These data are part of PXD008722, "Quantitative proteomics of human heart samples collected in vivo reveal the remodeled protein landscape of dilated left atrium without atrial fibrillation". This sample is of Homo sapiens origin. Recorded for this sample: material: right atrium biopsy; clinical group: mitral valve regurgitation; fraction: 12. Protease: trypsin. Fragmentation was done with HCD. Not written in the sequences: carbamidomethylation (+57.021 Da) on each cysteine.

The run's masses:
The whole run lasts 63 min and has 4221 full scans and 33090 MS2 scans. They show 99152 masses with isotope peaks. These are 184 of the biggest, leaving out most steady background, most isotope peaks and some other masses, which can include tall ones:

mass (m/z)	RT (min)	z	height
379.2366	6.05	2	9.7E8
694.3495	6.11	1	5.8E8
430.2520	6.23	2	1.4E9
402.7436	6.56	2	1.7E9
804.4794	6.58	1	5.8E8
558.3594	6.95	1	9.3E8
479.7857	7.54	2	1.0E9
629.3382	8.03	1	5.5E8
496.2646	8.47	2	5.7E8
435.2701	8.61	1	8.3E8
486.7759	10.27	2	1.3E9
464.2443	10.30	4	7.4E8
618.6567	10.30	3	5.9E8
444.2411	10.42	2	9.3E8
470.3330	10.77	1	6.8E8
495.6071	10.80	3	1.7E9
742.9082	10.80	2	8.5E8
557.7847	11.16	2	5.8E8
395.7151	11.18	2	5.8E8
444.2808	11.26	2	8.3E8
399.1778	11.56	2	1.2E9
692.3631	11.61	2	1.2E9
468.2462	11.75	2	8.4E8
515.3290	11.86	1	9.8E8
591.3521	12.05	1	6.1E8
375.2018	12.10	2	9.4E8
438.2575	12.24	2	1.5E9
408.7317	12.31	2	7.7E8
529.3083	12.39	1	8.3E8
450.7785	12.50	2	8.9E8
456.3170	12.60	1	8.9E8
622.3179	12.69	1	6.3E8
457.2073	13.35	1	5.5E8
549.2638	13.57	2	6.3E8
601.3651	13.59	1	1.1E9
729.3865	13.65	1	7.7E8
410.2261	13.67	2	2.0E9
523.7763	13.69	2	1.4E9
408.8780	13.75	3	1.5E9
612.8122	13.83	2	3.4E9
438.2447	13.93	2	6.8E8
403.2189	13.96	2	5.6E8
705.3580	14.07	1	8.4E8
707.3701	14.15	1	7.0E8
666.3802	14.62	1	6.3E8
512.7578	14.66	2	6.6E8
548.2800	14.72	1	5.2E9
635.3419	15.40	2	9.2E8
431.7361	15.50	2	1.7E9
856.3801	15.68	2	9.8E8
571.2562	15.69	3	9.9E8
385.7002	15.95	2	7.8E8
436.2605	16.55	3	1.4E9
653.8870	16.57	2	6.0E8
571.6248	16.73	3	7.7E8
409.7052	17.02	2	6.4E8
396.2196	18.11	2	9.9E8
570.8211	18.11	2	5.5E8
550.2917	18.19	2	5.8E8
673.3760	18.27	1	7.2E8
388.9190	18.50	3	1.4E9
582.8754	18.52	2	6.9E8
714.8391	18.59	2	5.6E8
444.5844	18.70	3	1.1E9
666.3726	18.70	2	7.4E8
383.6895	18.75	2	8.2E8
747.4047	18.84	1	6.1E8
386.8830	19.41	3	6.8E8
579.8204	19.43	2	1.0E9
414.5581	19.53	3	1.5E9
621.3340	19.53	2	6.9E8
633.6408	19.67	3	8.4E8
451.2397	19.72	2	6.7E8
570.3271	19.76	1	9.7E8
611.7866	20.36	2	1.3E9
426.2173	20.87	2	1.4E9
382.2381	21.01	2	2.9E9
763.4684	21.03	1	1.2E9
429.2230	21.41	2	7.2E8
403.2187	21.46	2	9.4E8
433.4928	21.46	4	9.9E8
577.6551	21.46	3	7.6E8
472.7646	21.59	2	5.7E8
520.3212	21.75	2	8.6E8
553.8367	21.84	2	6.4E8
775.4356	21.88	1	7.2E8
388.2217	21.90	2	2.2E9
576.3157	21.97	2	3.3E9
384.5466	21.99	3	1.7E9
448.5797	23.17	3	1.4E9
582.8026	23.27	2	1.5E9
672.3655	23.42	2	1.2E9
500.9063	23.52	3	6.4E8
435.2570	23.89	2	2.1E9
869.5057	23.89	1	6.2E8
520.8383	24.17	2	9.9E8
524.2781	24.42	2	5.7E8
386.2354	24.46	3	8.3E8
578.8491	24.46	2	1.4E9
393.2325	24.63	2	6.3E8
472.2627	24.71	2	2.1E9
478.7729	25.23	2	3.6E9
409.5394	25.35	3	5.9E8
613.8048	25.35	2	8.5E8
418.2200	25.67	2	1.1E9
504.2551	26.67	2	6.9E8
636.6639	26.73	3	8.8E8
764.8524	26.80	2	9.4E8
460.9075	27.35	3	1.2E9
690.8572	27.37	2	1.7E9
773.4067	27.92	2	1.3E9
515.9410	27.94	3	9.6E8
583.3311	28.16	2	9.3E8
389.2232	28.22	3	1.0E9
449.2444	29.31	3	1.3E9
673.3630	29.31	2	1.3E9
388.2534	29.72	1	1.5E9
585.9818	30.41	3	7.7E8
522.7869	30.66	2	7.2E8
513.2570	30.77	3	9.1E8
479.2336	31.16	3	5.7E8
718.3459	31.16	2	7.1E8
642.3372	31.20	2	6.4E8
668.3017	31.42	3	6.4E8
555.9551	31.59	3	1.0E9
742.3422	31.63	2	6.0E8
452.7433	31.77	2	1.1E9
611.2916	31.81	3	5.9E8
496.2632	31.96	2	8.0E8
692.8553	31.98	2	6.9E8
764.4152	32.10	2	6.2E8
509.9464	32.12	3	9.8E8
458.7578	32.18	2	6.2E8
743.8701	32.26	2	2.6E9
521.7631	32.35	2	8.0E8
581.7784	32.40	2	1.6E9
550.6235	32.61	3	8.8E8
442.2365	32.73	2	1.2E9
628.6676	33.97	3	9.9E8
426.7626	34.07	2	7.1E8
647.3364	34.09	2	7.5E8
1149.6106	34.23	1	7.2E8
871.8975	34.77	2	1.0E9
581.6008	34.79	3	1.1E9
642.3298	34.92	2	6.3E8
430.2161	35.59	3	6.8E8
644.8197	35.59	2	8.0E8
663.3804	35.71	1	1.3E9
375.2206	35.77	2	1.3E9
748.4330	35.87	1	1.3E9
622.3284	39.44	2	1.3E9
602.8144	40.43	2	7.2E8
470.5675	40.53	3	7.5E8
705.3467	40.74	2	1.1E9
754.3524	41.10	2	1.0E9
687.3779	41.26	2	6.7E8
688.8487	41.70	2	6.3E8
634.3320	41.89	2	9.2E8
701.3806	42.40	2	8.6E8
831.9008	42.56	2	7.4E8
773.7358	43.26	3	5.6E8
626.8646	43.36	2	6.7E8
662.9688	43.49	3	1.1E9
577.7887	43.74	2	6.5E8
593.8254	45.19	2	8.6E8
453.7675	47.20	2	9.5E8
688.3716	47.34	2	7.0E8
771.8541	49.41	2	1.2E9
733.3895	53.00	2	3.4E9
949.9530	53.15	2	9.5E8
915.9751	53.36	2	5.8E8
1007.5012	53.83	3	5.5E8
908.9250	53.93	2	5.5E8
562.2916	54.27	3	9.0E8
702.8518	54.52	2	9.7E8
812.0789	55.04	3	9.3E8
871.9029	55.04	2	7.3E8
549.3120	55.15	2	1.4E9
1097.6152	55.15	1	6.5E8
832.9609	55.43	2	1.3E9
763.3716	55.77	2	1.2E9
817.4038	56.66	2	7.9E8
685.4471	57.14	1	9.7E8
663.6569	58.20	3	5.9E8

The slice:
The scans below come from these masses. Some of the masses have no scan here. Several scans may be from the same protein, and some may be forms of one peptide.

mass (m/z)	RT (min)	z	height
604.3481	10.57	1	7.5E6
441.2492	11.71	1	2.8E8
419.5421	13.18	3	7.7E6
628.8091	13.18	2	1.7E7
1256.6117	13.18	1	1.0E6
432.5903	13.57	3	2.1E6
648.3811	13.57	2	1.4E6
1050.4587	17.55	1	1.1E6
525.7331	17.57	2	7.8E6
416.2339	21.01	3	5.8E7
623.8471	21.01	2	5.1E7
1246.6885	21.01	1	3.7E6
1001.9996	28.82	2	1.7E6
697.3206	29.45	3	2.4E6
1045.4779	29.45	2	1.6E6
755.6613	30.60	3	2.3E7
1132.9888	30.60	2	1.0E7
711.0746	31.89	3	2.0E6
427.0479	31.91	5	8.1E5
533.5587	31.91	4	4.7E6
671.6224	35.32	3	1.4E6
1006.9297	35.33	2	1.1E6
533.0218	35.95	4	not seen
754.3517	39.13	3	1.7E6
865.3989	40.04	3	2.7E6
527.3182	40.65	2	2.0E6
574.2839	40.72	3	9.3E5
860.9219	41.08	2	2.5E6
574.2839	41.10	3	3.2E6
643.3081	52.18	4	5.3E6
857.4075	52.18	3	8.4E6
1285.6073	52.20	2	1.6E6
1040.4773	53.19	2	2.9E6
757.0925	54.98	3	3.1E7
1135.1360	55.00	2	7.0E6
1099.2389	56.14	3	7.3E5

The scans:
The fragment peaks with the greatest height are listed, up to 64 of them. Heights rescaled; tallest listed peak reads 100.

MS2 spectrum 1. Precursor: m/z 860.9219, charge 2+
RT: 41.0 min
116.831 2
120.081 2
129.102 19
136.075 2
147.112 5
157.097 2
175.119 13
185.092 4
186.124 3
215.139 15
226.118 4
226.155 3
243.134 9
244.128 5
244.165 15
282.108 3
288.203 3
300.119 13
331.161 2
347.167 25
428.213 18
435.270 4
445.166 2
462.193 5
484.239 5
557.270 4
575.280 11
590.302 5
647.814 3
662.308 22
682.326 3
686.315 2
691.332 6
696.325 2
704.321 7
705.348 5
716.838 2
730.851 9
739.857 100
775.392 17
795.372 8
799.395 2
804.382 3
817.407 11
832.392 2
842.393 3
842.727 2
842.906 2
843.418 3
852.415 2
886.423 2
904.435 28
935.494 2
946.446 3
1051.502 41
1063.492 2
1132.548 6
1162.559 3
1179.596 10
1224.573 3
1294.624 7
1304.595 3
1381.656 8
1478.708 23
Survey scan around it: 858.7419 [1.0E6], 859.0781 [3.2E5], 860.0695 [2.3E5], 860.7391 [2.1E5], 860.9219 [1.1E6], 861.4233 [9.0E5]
Marked peaks: y13^2 739.857, y9 1051.502, y8 904.435, y3 347.167, y13 1478.708, y6 662.308, int PSDK 428.213, y7 775.392, a2 215.139, int PSD 300.119, y1 175.119, y5 575.280, b7 817.407, y10 1179.596, b2 243.134, y13-H2O^2 730.851, y14-H2O^2 795.372, y12 1381.656, int PSDKFE 704.321, y11 1294.624, y12^2 691.332, int DK 244.128, y4 462.193, y10^2 590.302, int PS 185.092, y5-H2O 557.270, y11^2 647.814, int PSD-H2O 282.108, y14^2 804.382, y12-H2O^2 682.326, b8 946.446, y8-H2O 886.423, parent-NH3^2 852.415, int SDK 331.161, Imm-F 120.081, int PS-CO 157.097, b7-H2O 799.395, y4-NH3 445.166
Peptide matches:
1) LEPSDKFEISIDGDR (prob. 99%)

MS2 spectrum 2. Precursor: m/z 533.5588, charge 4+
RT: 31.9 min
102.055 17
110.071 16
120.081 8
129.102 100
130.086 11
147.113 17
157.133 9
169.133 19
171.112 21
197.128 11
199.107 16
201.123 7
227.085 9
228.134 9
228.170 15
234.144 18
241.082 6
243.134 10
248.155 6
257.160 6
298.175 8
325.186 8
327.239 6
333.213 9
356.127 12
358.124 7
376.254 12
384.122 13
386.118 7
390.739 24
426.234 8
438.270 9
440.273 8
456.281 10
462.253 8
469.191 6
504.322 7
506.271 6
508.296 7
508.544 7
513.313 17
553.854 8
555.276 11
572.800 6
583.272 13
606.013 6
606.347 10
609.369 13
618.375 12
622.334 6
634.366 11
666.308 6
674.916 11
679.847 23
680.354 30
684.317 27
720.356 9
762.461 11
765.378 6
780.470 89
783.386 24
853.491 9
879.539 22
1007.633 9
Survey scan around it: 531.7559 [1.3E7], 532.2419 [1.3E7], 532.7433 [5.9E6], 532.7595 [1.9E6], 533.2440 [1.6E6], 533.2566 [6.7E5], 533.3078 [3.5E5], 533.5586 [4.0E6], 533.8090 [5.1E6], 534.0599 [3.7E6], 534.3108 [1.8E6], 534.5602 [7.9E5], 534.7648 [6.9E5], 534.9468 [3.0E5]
Marked peaks: y1-H2O 129.102, y7 780.470, b6 684.317, y7^2 390.739, b7 783.386, y8 879.539, a2 171.112, int PV-CO 169.133, Imm-E 102.055, y1 147.113, y4 513.313, b2 199.107, Imm-H 110.071, int VK 228.170, int PVQEE 583.272, y11-H2O^2 609.369, y3 376.254, y11^2 618.375, y7-H2O 762.461, b5 555.276, y12^2 674.916, int PV 197.128, y1-NH3 130.086, int PAVHTK 634.366, int EVKV 456.281, int IE 243.134, y9 1007.633, int VQ 228.134, y15^2 853.491, int PVQ 325.186, b3 298.175, y10^2 553.854, y8^2 440.273, b4 426.234, y9^2 504.322, y18^4+i 508.544, y18^4 508.296, b7-H2O 765.378, int VKV 327.239, int PAVHT 506.271, y4^2 257.160, y4-H2O^2 248.155, b6-H2O 666.308
Peptide matches:
1) TPVQEEVIEVKVPAVHTKK (prob. 99%)

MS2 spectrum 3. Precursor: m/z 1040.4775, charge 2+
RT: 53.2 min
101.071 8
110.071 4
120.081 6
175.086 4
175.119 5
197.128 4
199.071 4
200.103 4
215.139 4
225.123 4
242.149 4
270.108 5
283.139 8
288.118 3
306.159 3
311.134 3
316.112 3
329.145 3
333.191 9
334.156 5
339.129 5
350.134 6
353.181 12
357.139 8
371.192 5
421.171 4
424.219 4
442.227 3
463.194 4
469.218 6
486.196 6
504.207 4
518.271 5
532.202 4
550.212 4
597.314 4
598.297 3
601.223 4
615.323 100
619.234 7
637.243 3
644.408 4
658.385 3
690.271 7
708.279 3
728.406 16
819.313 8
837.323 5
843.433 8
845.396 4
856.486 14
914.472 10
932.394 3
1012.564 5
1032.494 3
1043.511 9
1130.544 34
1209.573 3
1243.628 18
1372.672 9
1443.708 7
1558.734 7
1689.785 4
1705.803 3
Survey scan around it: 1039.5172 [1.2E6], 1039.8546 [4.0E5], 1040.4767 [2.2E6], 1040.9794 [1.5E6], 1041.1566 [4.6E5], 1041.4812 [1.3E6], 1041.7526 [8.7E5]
Marked peaks: y5 615.323, y10 1130.544, y11 1243.628, y6 728.406, y8 914.472, y12 1372.672, y9 1043.511, y2 333.191, int PGQ 283.139, Imm-Q 101.071, b4-H2O 357.139, b8-H2O 819.313, y7 843.433, y14 1558.734, b7-H2O 690.271, y13 1443.708, b6-H2O 619.234, Imm-F 120.081, int PGQW 469.218, int SFD 350.134, b8 837.323, b3-H2O 270.108, y4 518.271, b5-H2O 504.207, b2-H2O 199.071, int ASFD 421.171, y5-NH3 598.297, b7 708.279, b3 288.118, b9-H2O 932.394, y15 1705.803, int DAE 316.112, b6 637.243
Peptide matches:
1) ESASFDAEISEADIPGQWK (prob. 99%)
Further peaks fit a co-eluting peptide: ELQAQLQEQQVQVEM(+15.99)DMSKPDLTAALR/3 at m/z 1039.18, with y1 175.119, b3 371.192, b4 442.227, y6 644.408, y8 856.486

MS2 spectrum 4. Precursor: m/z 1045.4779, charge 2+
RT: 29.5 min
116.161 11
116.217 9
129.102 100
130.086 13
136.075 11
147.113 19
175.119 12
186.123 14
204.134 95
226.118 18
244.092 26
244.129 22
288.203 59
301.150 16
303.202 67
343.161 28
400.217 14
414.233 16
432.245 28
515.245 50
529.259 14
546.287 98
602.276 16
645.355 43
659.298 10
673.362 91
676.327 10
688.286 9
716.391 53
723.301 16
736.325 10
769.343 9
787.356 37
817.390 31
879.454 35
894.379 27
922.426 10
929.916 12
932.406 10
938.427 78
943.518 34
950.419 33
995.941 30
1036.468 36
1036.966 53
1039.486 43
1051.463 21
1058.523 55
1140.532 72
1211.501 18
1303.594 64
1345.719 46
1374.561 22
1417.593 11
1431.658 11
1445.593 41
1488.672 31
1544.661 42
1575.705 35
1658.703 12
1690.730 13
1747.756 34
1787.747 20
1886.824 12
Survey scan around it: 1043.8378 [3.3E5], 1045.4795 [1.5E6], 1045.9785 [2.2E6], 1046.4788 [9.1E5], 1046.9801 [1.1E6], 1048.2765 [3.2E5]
Marked peaks: y1-H2O 129.102, y5 546.287, y2 204.134, y17^2 938.427, y10 1140.532, y3 303.202, y11 1303.594, parent-NH3^2 1036.966, y7 716.391, b5 515.245, y6 645.355, y9 1039.486, b14 1544.661, b13 1445.593, b8 787.356, parent-H2O^2 1036.468, y8 879.454, y14 1575.705, y16 1747.756, b9 950.419, y13 1488.672, y18^2 995.941, y4 432.245, int VNE 343.161, b16^2 894.379, int NE 244.092, b12 1374.561, int DK 244.129, b10 1051.463, b16 1787.747, y1 147.113, b11 1211.501, b6 602.276, int DKG 301.150, y4-H2O 414.233, b13^2 723.301, b4 400.217, y2-H2O 186.123, y5-NH3 529.259, y15 1690.730, y1-NH3 130.086, b15 1658.703, y17-NH3^2 929.916, b17 1886.824, y12 1431.658, a13 1417.593, Imm-Y 136.075, y13-NH3^2 736.325, b9-H2O 932.406, b7 659.298, a9 922.426, b8-H2O 769.343
Peptide matches:
1) VDKGDSGQYTCYAVNEVGK (prob. 99%)

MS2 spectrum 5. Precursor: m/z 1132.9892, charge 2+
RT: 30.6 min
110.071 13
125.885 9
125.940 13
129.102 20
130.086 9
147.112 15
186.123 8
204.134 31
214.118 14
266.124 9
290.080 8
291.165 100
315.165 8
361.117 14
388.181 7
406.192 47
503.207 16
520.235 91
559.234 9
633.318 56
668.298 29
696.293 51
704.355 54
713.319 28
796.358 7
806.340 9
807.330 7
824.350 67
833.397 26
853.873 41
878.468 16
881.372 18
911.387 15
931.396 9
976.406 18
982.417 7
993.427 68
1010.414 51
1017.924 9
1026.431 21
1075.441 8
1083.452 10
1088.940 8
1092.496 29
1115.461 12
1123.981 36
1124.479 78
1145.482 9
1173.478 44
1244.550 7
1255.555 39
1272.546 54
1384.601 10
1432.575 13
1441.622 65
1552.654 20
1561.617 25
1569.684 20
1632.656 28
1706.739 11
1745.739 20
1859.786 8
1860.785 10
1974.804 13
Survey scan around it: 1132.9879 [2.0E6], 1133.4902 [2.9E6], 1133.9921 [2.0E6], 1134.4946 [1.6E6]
Marked peaks: y3 291.165, y5 520.235, parent-NH3^2 1124.479, y9 993.427, b7 824.350, y13 1441.622, y6 633.318, y7 704.355, b11 1272.546, b6 696.293, b9 1010.414, y4 406.192, b10 1173.478, y15^2 853.873, y11 1255.555, parent-H2O^2 1123.981, y2 204.134, y10 1092.496, a6 668.298, b14 1632.656, y8 833.397, b13 1561.617, y18^2 1026.431, y14 1569.684, y1-H2O 129.102, b15 1745.739, y14-NH3 1552.654, y9-NH3 976.406, b8 881.372, y5-NH3 503.207, y16^2 911.387, y1 147.112, int CEA 361.117, b2 214.118, Imm-H 110.071, b12 1432.575, b17 1974.804, y15 1706.739, y19^2 1083.452, y12 1384.601, b16+i 1860.785, a10 1145.482, b5 559.234, b7-H2O 806.340, int HQ 266.124, y1-NH3 130.086, y18-NH3^2 1017.924, b3 315.165, int CE 290.080, a2 186.123, b16 1859.786, a7 796.358, a9 982.417, a11 1244.550, y4-H2O 388.181, b7-NH3 807.330
Peptide matches:
1) VNTEDHQGEYVCEALNDSGK (prob. 99%)

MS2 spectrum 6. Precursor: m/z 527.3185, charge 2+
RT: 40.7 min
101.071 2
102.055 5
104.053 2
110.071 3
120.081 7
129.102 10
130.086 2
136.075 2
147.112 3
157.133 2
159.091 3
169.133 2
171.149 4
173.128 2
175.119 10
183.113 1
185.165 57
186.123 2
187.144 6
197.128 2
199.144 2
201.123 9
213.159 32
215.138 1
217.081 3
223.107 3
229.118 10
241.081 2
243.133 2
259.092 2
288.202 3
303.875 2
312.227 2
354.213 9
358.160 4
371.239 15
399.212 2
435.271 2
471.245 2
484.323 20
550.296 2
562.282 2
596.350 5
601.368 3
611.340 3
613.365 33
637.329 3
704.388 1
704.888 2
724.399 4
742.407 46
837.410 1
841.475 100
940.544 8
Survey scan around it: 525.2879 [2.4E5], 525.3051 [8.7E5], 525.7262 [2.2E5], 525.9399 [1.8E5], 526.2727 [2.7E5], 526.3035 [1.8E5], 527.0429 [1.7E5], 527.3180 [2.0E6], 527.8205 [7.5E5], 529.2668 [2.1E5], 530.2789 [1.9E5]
Marked peaks: y7 841.475, a2 185.165, y6 742.407, y5 613.365, b2 213.159, y4 484.323, y3 371.239, y1 175.119, int VE 229.118, int VE-CO 201.123, y3-NH3 354.213, y8 940.544, Imm-E 102.055, int VEE 358.160, y6-H2O 724.399, int VV-CO 171.149, b3 312.227, int PV 197.128, int VEEL 471.245, int EE-H2O 241.081, int VV 199.144, int EL 243.133, int EE 259.092, int PV-CO 169.133, int EL-CO 215.138
Peptide matches:
1) LVVEELPVR (prob. 99%)

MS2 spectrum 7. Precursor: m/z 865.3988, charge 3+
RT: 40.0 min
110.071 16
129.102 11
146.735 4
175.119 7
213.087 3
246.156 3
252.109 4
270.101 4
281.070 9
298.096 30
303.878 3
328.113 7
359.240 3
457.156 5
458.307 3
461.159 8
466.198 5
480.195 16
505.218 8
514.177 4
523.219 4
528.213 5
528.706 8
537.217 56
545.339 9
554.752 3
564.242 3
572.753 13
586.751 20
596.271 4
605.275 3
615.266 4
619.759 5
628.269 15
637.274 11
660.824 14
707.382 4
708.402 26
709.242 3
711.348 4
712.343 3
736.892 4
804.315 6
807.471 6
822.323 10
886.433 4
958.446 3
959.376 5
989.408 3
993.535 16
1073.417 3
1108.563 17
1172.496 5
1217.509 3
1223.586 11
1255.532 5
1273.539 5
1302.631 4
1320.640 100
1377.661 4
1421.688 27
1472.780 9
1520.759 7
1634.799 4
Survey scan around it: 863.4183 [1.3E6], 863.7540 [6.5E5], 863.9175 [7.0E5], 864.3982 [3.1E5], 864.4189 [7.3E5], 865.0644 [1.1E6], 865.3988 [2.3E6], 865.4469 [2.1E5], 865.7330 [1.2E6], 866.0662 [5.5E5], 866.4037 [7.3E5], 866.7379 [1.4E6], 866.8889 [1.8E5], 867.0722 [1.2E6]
Marked peaks: y12 1320.640, b8^2 537.217, b2 298.096, y13 1421.688, y6 708.402, b9^2 586.751, y10 1108.563, b7^2 480.195, y9 993.535, Imm-H 110.071, b10-H2O^2 628.269, y12^2 660.824, y11 1223.586, b10^2 637.274, b6 822.323, y5 545.339, b8-NH3^2 528.706, b3 461.159, int PDD 328.113, y1 175.119, y14 1520.759, y7 807.471, b6-H2O 804.315, b10 1273.539, b10-H2O 1255.532, b8-H2O^2 528.213, b7 959.376, int PDDE 457.156, b9 1172.496, int HN 252.109, y13^2 711.348, y12-H2O 1302.631, y15 1634.799, a2 270.101, y16^2 886.433, int PDDEG 514.177, int PD 213.087, b5 709.242, y3 359.240, y2 246.156, y4 458.307
Peptide matches:
1) CHYM(+15.99)TIHNVTPDDEGVYSVIAR as its M+1 isotope (prob. 99%)

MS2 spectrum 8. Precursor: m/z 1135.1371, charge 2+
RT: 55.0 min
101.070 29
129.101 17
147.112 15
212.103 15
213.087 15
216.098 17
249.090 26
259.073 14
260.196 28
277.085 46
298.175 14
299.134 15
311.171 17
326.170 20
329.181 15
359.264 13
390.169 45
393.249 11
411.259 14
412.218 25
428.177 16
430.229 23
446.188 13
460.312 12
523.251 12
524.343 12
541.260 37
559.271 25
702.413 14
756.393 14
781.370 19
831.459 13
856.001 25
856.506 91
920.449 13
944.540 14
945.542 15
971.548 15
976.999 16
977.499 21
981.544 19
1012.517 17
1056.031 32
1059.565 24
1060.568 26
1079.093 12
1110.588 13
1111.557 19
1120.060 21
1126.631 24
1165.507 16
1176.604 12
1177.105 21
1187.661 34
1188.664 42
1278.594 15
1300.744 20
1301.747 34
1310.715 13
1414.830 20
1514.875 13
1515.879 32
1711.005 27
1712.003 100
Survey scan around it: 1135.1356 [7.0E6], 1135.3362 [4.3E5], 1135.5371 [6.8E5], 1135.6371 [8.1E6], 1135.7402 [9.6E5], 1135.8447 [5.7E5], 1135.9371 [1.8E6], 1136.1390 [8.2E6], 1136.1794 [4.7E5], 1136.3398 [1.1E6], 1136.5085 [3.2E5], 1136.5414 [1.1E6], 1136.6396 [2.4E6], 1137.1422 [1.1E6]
Marked peaks: y10+i 1188.664, b5-H2O 541.260, y10 1187.661, Imm-Q 101.070, y2 260.196, y15 1711.005, y9+i 1060.568, y15^2 856.001, b4-H2O 412.218, b5 559.271, y9 1059.565, b4 430.229, y11 1300.744, int EPV 326.170, y1-H2O 129.101, b3-H2O 311.171, y1 147.112, b3 329.181, y8+i 945.542, y6 702.413, y8 944.540, int PVTL 411.259, int PVT 298.175, y3 359.264, y7 831.459, int SQTE 446.188, y13 1514.875, int PVTLI 524.343, y4 460.312
Peptide matches:
1) LSQTEPVTLIKDIENQTVLK (prob. 99%)

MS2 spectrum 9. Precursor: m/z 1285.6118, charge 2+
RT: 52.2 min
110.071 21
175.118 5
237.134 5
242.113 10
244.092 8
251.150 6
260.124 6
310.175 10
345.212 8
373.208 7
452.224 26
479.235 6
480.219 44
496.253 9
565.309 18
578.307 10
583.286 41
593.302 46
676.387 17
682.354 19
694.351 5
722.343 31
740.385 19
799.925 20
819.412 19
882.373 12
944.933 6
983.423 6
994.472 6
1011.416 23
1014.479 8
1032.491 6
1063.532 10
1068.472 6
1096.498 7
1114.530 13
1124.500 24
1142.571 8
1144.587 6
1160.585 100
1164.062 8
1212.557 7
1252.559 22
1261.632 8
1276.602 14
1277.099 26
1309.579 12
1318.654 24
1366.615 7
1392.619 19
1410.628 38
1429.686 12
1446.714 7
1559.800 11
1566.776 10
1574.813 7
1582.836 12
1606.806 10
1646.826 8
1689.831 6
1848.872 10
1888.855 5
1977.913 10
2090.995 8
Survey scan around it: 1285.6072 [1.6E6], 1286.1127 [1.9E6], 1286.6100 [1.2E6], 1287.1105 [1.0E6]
Marked peaks: y9 1160.585, b6 593.302, b5 480.219, y4 583.286, b13 1410.628, b7 722.343, a5 452.224, parent-NH3^2 1277.099, b10 1124.500, y11 1318.654, b9 1011.416, b11 1252.559, Imm-H 110.071, b13-H2O 1392.619, y5 682.354, y6 819.412, a6 565.309, parent-H2O^2 1276.602, y18^2 1114.530, b8 882.373, b12 1309.579, y12-NH3 1429.686, y13 1559.800, y16 1977.913, y15 1848.872, int PPFHV 578.307, y8 1063.532, y2 310.175, y3 496.253, y17 2090.995, y10 1261.632, y19^2 1164.062, b3 244.092, y9-H2O 1142.571, b21^2 1212.557, y12 1446.714, int PPFH 479.235, b17^2 944.933, b18^2 994.472, a9 983.423, int HL 251.150, a7 694.351, int VH 237.134, b17 1888.855
Peptide matches:
1) GADVHLECELQGTPPFHVSWYK (prob. 99%)

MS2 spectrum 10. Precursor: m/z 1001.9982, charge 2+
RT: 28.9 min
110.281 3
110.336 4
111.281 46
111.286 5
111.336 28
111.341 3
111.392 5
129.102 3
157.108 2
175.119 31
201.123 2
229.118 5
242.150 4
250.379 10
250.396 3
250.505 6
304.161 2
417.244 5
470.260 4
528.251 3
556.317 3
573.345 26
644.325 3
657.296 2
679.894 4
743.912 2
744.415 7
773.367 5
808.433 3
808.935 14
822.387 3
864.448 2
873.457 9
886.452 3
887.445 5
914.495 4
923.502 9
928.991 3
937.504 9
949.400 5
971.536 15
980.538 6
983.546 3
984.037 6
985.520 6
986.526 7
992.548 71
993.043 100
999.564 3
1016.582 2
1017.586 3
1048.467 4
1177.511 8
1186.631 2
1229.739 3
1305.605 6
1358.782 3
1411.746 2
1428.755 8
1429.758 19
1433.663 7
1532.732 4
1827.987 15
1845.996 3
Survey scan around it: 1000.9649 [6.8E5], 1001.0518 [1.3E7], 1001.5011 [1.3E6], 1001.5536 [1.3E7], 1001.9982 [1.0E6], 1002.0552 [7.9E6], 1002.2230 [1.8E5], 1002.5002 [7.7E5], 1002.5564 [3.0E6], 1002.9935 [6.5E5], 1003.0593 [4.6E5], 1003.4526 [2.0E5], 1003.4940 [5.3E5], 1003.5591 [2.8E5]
Marked peaks: y1 175.119, b8-NH3 937.504, y9 1177.511, y11 1433.663, y10 1305.605, y14^2 887.445, b2 229.118, y7 949.400, y8 1048.467, y12 1532.732, b4 470.260, y4 528.251, y13-NH3^2 822.387, y1-H2O 157.108, a2 201.123, y5 657.296, y2 304.161
Peptide matches:
1) EVIQVQKEVYEESHER as its M+1 isotope (prob. 99%)

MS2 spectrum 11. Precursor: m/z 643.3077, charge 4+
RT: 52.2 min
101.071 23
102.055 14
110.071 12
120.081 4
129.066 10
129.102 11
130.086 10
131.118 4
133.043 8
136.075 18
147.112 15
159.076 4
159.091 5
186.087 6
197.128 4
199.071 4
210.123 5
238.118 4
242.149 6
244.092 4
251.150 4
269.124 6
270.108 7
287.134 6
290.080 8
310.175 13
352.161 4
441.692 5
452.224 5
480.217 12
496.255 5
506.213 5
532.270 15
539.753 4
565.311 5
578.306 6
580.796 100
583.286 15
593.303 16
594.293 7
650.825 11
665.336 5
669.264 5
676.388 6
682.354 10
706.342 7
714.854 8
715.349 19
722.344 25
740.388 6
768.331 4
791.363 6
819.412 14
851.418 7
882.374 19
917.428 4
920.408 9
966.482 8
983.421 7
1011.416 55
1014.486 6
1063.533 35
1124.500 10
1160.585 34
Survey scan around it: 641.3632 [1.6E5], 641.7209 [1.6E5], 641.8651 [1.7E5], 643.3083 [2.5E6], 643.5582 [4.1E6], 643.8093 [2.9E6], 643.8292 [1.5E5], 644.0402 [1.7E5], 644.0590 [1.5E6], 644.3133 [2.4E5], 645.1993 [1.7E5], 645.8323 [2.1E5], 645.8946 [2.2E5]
Same neutral mass as scan 9, at another charge and at about the same time. Recurring here: that scan's b10, y2, y3, y4, y5, y6, y8 and y9.
Marked peaks: y9^2 580.796, b9 1011.416, y8 1063.533, y9 1160.585, b7 722.344, a2 101.071, y12-NH3^2 715.349, b8 882.374, Imm-Y 136.075, b6 593.303, y1 147.112, y8^2 532.270, y4 583.286, Imm-E 102.055, y6 819.412, y2 310.175, Imm-H 110.071, b5 480.217, y1-H2O 129.102, y11-H2O^2 650.825, b10 1124.500, b2 129.066, y5 682.354, y1-NH3 130.086, int EC 290.080, y7 966.482, y12-H2O^2 714.854, Imm-C(cam) 133.043, a9 983.421, int QG 186.087, int QGT 287.134, int QGT-H2O 269.124, int LQ 242.149, int PPFHV 578.306, b9^2 506.213, a5 452.224, int PPFHVS 665.336, Imm-W 159.091, a6 565.311, b8^2 441.692, y3 496.255, b3 244.092, Imm-F 120.081, int DVH 352.161, int HL 251.150, int GT 159.076
Peptide matches:
1) GADVHLECELQGTPPFHVSWYK (prob. 99%)

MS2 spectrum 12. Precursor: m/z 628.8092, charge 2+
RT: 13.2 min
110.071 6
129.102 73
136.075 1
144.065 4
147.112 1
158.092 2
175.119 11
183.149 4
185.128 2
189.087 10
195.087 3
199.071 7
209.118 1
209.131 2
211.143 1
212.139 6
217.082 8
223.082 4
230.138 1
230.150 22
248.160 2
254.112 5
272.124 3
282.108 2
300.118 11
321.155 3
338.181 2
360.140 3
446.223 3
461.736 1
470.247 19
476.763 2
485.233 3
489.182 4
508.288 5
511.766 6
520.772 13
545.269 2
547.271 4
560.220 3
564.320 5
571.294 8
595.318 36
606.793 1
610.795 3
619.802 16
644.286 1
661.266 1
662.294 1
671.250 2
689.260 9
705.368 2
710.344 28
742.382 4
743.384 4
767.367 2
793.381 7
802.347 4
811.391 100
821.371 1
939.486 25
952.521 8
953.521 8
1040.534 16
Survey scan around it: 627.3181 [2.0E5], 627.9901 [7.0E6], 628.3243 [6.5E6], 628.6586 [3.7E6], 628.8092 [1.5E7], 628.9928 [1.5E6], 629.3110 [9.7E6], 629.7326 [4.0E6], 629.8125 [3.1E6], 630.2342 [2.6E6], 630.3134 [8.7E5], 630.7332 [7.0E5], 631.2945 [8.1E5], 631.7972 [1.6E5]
Marked peaks: y7 811.391, y5 595.318, y6 710.344, y8 939.486, int TK 230.150, y8^2 470.247, y9 1040.534, parent-H2O^2 619.802, y9^2 520.772, b3-H2O 300.118, y1 175.119, a2 189.087, y10^2 571.294, b2 217.082, b2-H2O 199.071, y7-H2O 793.381, y9-H2O^2 511.766, int TK-H2O 212.139, y4 508.288, b5 547.271, y2-NH3 321.155, b4 446.223, y1-NH3 158.092, y2 338.181, y8-NH3^2 461.736, b6-H2O 644.286, b6 662.294, Imm-Y 136.075
Peptide matches:
1) DTTKTDSGLYR (prob. 99%)

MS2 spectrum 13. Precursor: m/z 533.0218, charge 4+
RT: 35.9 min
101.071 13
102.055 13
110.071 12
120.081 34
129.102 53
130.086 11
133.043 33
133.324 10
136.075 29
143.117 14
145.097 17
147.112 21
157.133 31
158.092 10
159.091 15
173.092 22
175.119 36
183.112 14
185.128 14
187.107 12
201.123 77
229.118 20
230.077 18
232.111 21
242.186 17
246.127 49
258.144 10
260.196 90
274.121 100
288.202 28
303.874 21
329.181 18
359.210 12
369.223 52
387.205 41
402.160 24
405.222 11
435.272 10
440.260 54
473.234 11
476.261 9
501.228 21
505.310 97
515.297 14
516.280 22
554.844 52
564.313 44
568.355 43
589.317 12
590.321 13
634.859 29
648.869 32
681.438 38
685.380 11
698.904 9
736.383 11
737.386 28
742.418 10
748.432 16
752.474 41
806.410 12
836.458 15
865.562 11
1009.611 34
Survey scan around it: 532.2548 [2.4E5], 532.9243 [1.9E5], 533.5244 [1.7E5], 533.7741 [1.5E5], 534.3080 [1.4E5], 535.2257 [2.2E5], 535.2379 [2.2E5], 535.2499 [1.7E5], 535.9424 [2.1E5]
Marked peaks: y10^2 505.310, y4 440.260, y11^2 554.844, y3 369.223, y5 568.355, y7 752.474, y6 681.438, y1 175.119, y10 1009.611, Imm-C(cam) 133.043, y12^2 634.859, b4 402.160, b2 173.092, b5 501.228, int GSIA 329.181, a2 145.097, y16-NH3^2 806.410, y8 865.562, a5 473.234, y13^2 685.380, y1-NH3 158.092, int GSI 258.144
Peptide matches:
1) ATNDVGSDTCVGSIALKAPPR (prob. 99%)

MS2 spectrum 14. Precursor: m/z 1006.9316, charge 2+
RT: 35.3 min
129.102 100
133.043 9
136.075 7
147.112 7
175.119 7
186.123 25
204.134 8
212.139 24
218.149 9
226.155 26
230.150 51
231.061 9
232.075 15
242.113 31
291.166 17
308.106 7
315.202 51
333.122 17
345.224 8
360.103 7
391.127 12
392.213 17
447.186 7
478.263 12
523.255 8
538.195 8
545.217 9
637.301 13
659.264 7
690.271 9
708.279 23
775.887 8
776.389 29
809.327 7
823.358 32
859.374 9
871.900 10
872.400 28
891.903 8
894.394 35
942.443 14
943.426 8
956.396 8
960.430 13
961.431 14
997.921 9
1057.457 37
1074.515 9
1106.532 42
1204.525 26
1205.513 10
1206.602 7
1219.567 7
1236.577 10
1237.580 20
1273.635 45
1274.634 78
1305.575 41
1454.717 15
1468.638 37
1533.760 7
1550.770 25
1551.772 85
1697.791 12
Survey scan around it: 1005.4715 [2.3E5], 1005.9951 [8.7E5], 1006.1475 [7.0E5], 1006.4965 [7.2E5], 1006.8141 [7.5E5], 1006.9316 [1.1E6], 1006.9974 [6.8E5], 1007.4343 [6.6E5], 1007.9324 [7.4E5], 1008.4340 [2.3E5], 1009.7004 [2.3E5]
Marked peaks: y1-H2O 129.102, y12 1305.575, y10 1057.457, y13 1468.638, y9 894.394, y8 823.358, y11 1204.525, y2-H2O 186.123, b6 708.279, y3 291.166, y4 392.213, y6 637.301, b5 545.217, parent-H2O^2 997.921, b2 231.061, b6-H2O 690.271, y5 523.255, y2 204.134, y16^2 891.903, b8 956.396, b7 809.327, b3 360.103, y1 147.112, Imm-Y 136.075
Peptide matches:
1) DDEGKYTFYAGENMTSGK (prob. 99%)

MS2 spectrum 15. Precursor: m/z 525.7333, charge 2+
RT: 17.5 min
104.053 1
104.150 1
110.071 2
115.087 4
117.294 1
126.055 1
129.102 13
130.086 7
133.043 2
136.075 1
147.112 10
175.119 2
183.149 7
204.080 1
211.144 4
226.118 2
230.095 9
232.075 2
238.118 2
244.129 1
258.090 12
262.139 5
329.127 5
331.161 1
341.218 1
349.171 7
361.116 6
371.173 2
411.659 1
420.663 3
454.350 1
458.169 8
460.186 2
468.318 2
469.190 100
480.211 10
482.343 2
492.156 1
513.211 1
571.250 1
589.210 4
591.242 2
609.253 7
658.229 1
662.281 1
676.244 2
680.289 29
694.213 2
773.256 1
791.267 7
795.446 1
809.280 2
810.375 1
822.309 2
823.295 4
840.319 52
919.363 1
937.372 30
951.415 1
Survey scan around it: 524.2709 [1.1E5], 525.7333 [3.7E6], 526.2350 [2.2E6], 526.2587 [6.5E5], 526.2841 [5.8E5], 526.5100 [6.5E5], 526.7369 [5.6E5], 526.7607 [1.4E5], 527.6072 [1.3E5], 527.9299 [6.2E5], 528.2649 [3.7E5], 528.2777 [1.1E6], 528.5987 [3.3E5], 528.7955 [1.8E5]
Marked peaks: y8^2 469.190, y7 840.319, y8 937.372, y6 680.289, y1-H2O 129.102, int PC 258.090, y1 147.112, y4 480.211, int PC-CO 230.095, int PCAE 458.169, y3 349.171, a2 183.149, y5 609.253, y1-NH3 130.086, int CAE 361.116, int PCA 329.127, y2 262.139, b2 211.144, int PCAEM 589.210, y7-NH3 823.295, y7^2 420.663, y8-H2O^2 460.186, y7-H2O 822.309, Imm-C(cam) 133.043, int CA 232.075, y5-H2O 591.242, int PCAEMS 676.244, b3 371.173, int CAEM 492.156, y8-H2O 919.363, int CA-CO 204.080, b5 571.250, y2-H2O 244.129, Imm-M 104.053, y3-H2O 331.161, y6-H2O 662.281, y7-H2O^2 411.659
Peptide matches:
1) IPCAEMSDK (prob. 99%)

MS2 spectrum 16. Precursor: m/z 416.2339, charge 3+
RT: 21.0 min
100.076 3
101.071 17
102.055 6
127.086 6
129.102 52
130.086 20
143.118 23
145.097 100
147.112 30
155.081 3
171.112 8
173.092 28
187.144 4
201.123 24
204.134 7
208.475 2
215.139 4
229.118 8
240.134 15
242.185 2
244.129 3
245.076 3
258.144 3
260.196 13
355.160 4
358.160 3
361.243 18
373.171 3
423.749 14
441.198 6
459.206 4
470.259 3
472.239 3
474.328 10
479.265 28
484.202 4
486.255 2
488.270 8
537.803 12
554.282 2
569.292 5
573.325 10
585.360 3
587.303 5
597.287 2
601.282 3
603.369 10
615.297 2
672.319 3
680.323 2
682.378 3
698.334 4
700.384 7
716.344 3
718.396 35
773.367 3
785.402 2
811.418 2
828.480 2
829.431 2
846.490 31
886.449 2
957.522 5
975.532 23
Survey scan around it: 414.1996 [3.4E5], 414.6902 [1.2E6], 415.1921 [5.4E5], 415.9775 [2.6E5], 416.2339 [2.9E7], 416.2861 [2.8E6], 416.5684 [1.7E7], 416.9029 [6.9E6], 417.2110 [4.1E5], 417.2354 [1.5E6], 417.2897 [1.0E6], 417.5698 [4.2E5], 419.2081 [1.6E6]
Marked peaks: a2 145.097, y1-H2O 129.102, y6 718.396, y7 846.490, y1 147.112, y8-H2O^2 479.265, b2 173.092, int VE-CO 201.123, y8 975.532, int AV-CO 143.118, y1-NH3 130.086, y3 361.243, int EK-H2O 240.134, y7^2 423.749, y2 260.196, y9^2 537.803, y5 603.369, y10^2 573.325, y4 474.328, y8^2 488.270, int VE 229.118, int AV 171.112, y6-H2O 700.384, Imm-E 102.055, y8-H2O 957.522, int IT-CO 187.144, int EKD-H2O 355.160, int DEIT 459.206, int IT 215.139, b2-H2O 155.081, int DEI 358.160, int DE 245.076, b7 773.367, int KD 244.129, int VEKD 472.239, int EK 258.144, y5-H2O 585.360, int EKD 373.171, int KDEI 486.255, b8 886.449, y2-H2O 242.185, y7-H2O 828.480
Peptide matches:
1) TAVEKDEITLK (prob. 99%)

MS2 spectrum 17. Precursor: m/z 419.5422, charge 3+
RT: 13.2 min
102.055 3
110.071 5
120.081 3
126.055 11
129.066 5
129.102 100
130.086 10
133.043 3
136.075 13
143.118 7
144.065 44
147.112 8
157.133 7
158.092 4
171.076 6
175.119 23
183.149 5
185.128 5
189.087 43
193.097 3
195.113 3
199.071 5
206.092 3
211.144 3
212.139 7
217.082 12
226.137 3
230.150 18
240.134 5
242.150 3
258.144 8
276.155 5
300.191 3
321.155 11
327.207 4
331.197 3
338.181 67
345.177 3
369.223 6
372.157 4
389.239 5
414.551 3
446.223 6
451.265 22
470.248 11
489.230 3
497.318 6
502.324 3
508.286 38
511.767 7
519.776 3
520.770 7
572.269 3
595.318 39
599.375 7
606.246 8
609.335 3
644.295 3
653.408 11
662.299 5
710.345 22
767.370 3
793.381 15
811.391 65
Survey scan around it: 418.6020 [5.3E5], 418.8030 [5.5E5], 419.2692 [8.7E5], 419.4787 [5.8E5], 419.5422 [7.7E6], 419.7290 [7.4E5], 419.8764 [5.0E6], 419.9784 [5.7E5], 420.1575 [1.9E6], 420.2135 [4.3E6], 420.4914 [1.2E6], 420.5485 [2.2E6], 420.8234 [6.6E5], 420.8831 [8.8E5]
Same neutral mass as scan 12, at another charge and at about the same time. The peaks in common include that scan's y1, y2, y4, y5, y6, y7, y8^2 and y9^2.
Marked peaks: y2 338.181, y7 811.391, a2 189.087, y5 595.318, y4 508.286, y1 175.119, y3 451.265, y6 710.345, int TK 230.150, y7-H2O 793.381, Imm-Y 136.075, b2 217.082, y8^2 470.248, y2-NH3 321.155, int SGL 258.144, y9^2 520.770, y9-H2O^2 511.767, int TK-H2O 212.139, b4 446.223, int SGL-H2O 240.134, b6 662.299, b2-H2O 199.071, y1-NH3 158.092, int KTD 345.177, y3^2 226.137, int TTK 331.197
Peptide matches:
1) DTTKTDSGLYR (prob. 99%)
Further peaks fit a co-eluting peptide: AIGVKPPR/2 at m/z 419.27, with b2 185.128, b3 242.150, y3 369.223, y4 497.318, y6 653.408

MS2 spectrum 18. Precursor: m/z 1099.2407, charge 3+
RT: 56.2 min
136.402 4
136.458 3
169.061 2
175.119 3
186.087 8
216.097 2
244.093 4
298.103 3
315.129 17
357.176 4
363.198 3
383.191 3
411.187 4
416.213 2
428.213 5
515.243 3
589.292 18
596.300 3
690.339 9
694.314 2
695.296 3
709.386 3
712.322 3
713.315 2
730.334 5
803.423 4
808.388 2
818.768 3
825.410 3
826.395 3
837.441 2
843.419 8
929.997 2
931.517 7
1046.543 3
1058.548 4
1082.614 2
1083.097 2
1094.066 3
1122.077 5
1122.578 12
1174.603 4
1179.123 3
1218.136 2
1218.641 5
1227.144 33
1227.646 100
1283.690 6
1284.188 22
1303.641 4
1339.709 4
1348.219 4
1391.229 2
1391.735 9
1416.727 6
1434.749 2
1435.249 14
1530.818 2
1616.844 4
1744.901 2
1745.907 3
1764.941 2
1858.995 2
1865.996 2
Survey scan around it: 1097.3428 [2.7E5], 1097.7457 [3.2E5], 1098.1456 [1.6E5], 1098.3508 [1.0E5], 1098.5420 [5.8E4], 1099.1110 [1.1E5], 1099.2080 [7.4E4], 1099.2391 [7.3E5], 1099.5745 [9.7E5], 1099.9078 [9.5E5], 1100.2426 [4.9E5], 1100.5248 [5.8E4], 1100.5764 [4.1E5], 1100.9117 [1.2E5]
Marked peaks: y22^2 1227.144, y5 589.292, b3 315.129, y20^2+i 1122.578, y6 690.339, b2 186.087, b8 843.419, y8 931.517, y23^2 1283.690, y12 1416.727, y20^2 1122.077, b4 428.213, b7 730.334, y22-NH3^2 1218.641, y7 803.423, y14 1616.844, y11 1303.641, y10 1174.603, int NEL 357.176, int NE 244.093, b4-NH3 411.187, b8-NH3 826.395, b3-NH3 298.103, y3 363.198, y15+i 1745.907, y9 1046.543, b7-H2O 712.322, int PLGAQE 596.300, b5 515.243, y1 175.119, b8-H2O 825.410, int LSSQ 416.213, y26^2 1434.749, b2-NH3 169.061, y25^2 1391.229, y15 1744.901, int SQ 216.097, y22-H2O^2 1218.136
Peptide matches:
1) ANELSSQLPLGAQELQSILEQDKLTPESTR (prob. 99%)

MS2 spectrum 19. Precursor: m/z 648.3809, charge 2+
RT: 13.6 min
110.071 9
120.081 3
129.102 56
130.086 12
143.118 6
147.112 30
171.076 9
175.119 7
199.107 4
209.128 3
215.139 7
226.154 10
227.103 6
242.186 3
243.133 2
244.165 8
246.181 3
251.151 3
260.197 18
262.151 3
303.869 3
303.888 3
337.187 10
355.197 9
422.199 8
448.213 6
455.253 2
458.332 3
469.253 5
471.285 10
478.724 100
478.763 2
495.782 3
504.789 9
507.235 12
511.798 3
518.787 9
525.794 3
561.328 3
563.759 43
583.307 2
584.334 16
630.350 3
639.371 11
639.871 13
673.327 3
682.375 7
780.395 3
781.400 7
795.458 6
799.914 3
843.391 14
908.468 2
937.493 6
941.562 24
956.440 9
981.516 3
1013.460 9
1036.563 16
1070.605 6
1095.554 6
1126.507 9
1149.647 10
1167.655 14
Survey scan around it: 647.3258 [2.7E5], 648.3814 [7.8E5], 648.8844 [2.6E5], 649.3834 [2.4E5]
Marked peaks: y1-H2O 129.102, y1 147.112, y8 941.562, y2 260.197, b9 1036.563, y10^2 584.334, y10 1167.655, parent-NH3^2 639.871, y1-NH3 130.086, parent-H2O^2 639.371, y8^2 471.285, b3-H2O 337.187, b2 226.154, b10 1149.647, b3 355.197, b9^2 518.787, int PKEEVV 682.375, b8 937.493, y9 1070.605, b8^2 469.253, y2-H2O 242.186, b2-NH3 209.128, y4 458.332, int PKEEV 583.307
Peptide matches:
1) KPEPKEEVVLK (prob. 99%)

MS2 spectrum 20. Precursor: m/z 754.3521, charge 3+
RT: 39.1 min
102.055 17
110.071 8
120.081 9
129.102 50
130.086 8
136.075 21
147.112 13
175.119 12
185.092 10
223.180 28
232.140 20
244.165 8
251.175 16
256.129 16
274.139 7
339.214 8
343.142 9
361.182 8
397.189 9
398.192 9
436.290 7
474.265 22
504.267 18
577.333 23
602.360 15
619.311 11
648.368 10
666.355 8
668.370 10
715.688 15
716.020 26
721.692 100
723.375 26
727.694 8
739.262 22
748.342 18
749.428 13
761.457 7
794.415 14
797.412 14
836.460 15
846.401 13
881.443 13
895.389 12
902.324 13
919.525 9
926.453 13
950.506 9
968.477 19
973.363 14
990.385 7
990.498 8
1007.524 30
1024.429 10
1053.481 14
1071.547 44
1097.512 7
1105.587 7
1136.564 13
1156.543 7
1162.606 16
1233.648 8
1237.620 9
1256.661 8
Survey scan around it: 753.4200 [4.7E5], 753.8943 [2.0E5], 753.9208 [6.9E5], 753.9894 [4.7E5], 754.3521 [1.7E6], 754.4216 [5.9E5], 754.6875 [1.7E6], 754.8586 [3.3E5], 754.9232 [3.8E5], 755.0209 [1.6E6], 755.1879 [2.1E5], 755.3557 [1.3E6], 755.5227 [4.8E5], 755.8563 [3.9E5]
Marked peaks: parent-H3PO4^3 721.692, y9 1007.524, y4 474.265, y2 232.140, y9^2 504.267, Imm-E 102.055, y7 836.460, y5 602.360, b7-H3PO4 797.412, b8-H3PO4 926.453, y6 749.428, y10 1136.564, b7 895.389, y1 175.119, y11^2 619.311, b6-H3PO4 668.370, b8 1024.429, y11 1237.620, Imm-F 120.081, y8 950.506, y9-NH3 990.498, y3 361.182, b3-H3PO4 339.214, b10-H3PO4 1156.543
Peptide matches:
1) RLS(+79.97)ETVEETEGNSFKLEGR (prob. 85%)
2) RLSET(+79.97)VEETEGNSFKLEGR (prob. 10%)

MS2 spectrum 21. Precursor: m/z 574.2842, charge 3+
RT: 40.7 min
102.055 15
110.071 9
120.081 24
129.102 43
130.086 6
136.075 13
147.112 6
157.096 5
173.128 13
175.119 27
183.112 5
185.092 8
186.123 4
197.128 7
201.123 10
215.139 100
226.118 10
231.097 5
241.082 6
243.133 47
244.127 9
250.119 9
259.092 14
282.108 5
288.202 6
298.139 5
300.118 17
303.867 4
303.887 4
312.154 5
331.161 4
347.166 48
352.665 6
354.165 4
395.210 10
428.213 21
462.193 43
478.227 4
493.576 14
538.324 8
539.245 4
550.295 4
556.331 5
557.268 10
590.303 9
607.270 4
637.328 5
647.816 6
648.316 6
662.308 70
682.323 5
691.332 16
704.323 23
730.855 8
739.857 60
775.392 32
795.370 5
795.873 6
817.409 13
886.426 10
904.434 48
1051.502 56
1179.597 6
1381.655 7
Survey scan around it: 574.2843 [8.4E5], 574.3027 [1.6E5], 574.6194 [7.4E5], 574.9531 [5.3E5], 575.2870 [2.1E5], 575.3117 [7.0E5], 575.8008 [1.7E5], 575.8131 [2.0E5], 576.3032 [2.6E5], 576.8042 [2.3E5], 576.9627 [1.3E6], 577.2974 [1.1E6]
Same neutral mass as scan 1, at another charge and at about the same time. Recurring here: that scan's y8, y9, y10, y10^2, y11^2, y12, y12^2 and y13^2.
Marked peaks: a2 215.139, y6 662.308, y13^2 739.857, y9 1051.502, y8 904.434, y3 347.166, b2 243.133, y4 462.193, y7 775.392, y1 175.119, Imm-F 120.081, int PSDKFE 704.323, int PSDK 428.213, int PSD 300.118, y12^2 691.332, Imm-E 102.055, y13^3 493.576, b7 817.409, int IS-CO 173.128, y5-H2O 557.268, int IS 201.123, y8-H2O 886.426, y10^2 590.303, int DK 244.127, int PS 185.092, y13-H2O^2 730.855, y12 1381.655, y10 1179.597, y11^2+i 648.316, y14-NH3^2 795.873, y11^2 647.816, int IS-H2O 183.112, int PS-CO 157.096, y12-H2O^2 682.323, y14-H2O^2 795.370, int PSD-H2O 282.108, int SDK 331.161, int SDKF 478.227
Peptide matches:
1) LEPSDKFEISIDGDR (prob. 99%)

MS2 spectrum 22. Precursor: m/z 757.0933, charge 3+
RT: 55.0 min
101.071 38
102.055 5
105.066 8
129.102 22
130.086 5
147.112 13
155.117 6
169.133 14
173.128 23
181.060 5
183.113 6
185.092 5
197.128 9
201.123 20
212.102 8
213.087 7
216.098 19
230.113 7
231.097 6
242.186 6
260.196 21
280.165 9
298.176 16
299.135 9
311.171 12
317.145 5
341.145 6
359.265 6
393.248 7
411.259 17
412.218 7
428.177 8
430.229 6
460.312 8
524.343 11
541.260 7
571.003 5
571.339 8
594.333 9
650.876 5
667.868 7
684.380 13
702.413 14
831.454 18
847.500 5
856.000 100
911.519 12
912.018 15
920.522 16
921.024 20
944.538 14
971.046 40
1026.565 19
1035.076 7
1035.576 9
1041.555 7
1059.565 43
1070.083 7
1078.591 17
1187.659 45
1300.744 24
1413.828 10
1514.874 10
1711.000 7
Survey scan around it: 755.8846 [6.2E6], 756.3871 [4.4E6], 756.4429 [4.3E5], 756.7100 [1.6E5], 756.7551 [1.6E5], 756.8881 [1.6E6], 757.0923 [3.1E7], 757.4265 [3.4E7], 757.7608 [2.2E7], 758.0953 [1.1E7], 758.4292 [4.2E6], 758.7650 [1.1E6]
The same neutral mass as scan 8, at another charge and at about the same time. The peaks in common include scan 8's y7, y8, y9, y10, y11, y13, y15 and y15^2.
Marked peaks: y15^2 856.000, y10 1187.659, y9 1059.565, y17^2 971.046, Imm-Q 101.071, y11 1300.744, a2 173.128, y1-H2O 129.102, y2 260.196, y16^2+i 921.024, b2 201.123, y18-NH3^2 1026.565, int SQ 216.098, y7 831.454, int PVTL 411.259, y19^2 1078.591, int PVT 298.176, y16^2 920.522, y16-H2O^2+i 912.018, y6 702.413, int PV-CO 169.133, y8 944.538, y1 147.112, b3-H2O 311.171, y16-H2O^2 911.519, int PVTLI 524.343, y13 1514.874, y12 1413.828, y18^2+i 1035.576, int PV 197.128, int PVT-H2O 280.165, y10^2 594.333, int SQT-H2O 299.135, int QT-H2O 212.102, y4 460.312, y5-NH3 571.339, y15 1711.000, int QT 230.113, int TE-H2O 213.087, b5-H2O 541.260, b4-H2O 412.218, y19-NH3^2 1070.083, y9-H2O 1041.555, y18^2 1035.076, b2-H2O 183.113, y3 359.265, y2-H2O 242.186, b4 430.229, int TE 231.097, y11^2 650.876, int SQT 317.145, y1-NH3 130.086, Imm-E 102.055
Peptide matches:
1) LSQTEPVTLIKDIENQTVLK (prob. 99%)

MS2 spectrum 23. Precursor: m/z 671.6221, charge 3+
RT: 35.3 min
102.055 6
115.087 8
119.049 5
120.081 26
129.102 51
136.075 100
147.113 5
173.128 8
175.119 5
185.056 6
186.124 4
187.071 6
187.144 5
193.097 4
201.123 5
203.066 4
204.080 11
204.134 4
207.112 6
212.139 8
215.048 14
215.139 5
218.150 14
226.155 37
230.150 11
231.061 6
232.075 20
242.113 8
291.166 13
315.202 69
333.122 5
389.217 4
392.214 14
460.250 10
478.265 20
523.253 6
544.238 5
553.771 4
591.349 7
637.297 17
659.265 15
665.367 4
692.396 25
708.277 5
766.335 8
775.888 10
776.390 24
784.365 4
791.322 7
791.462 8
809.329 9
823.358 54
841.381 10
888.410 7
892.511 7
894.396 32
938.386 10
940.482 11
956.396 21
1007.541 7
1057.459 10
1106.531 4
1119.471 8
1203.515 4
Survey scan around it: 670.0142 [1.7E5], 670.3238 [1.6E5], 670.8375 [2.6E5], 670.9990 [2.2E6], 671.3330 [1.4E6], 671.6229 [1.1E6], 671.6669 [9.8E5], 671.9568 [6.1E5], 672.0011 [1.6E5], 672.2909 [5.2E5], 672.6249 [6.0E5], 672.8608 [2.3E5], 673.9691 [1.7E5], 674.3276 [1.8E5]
Same neutral mass as scan 14, at another charge and at about the same time. The peaks in common include that scan's y2, y3, y4, y5, y6, y8, y9 and y10.
Marked peaks: Imm-Y 136.075, y8 823.358, y1-H2O 129.102, y9 894.396, Imm-F 120.081, b8 956.396, y6 637.297, y4 392.214, y3 291.166, y10 1057.459, b8-H2O 938.386, b7 809.329, y7 766.335, b7-H2O 791.322, b2 231.061, y5 523.253, int EG 187.071, Imm-E 102.055, y1 147.113, b6 708.277, y2-H2O 186.124, y2 204.134, a2 203.066
Peptide matches:
1) DDEGKYTFYAGENMTSGK (prob. 99%)

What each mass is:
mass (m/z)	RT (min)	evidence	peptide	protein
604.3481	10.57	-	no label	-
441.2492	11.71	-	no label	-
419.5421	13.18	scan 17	DTTKTDSGLYR	TTN
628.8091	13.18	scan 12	DTTKTDSGLYR	TTN
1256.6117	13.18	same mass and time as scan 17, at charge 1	DTTKTDSGLYR	TTN
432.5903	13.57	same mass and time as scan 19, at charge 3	KPEPKEEVVLK	TTN
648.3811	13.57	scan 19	KPEPKEEVVLK	TTN
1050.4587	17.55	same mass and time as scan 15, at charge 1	IPCAEMSDK	TTN
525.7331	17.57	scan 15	IPCAEMSDK	TTN
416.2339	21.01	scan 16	TAVEKDEITLK	TTN
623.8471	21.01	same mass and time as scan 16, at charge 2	TAVEKDEITLK	TTN
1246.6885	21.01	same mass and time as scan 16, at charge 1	TAVEKDEITLK	TTN
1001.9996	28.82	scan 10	EVIQVQKEVYEESHER as its M+1 isotope	TTN
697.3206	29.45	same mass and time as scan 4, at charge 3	VDKGDSGQYTCYAVNEVGK	TTN
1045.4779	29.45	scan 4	VDKGDSGQYTCYAVNEVGK	TTN
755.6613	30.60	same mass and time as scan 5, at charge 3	VNTEDHQGEYVCEALNDSGK	TTN
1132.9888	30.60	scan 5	VNTEDHQGEYVCEALNDSGK	TTN
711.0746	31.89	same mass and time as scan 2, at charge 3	TPVQEEVIEVKVPAVHTKK	TTN
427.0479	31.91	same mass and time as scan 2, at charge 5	TPVQEEVIEVKVPAVHTKK	TTN
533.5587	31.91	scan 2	TPVQEEVIEVKVPAVHTKK	TTN
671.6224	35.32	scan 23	DDEGKYTFYAGENMTSGK	TTN
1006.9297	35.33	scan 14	DDEGKYTFYAGENMTSGK	TTN
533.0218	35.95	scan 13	ATNDVGSDTCVGSIALKAPPR	TTN
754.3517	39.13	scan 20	RLS(+79.97)ETVEETEGNSFKLEGR (site uncertain)	TTN
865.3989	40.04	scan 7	CHYM(+15.99)TIHNVTPDDEGVYSVIAR as its M+1 isotope	TTN
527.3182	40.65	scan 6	LVVEELPVR	TTN
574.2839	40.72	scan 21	LEPSDKFEISIDGDR	TTN
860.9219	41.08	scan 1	LEPSDKFEISIDGDR	TTN
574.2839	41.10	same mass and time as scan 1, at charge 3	LEPSDKFEISIDGDR	TTN
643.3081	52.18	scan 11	GADVHLECELQGTPPFHVSWYK	TTN
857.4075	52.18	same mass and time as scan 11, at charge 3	GADVHLECELQGTPPFHVSWYK	TTN
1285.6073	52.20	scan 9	GADVHLECELQGTPPFHVSWYK	TTN
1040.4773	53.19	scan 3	ESASFDAEISEADIPGQWK	TTN
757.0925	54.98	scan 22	LSQTEPVTLIKDIENQTVLK	TTN
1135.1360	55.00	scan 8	LSQTEPVTLIKDIENQTVLK	TTN
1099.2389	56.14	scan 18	ANELSSQLPLGAQELQSILEQDKLTPESTR	TTN

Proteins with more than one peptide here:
- Scans 1, 2, 3, 4, 5, 6, 7, 8, 9, 10, 11, 12, 13, 14, 15, 16, 17, 18, 19, 20, 21, 22 and 23: 18 peptides of Titin (TTN, Q8WZ42). These scans cover residues 2597-2614, 3783-3812, 4349-4368, 7631-7639, 8340-8361, 8400-8420, 9142-9160, 9181-9199, 9443-9453, 9577-9596, 9624-9638, 9814-9835, 10075-10090, 10148-10166, 11867-11877, 12132-12140, 12339-12357 and 12600-12610 of its 34350 residues.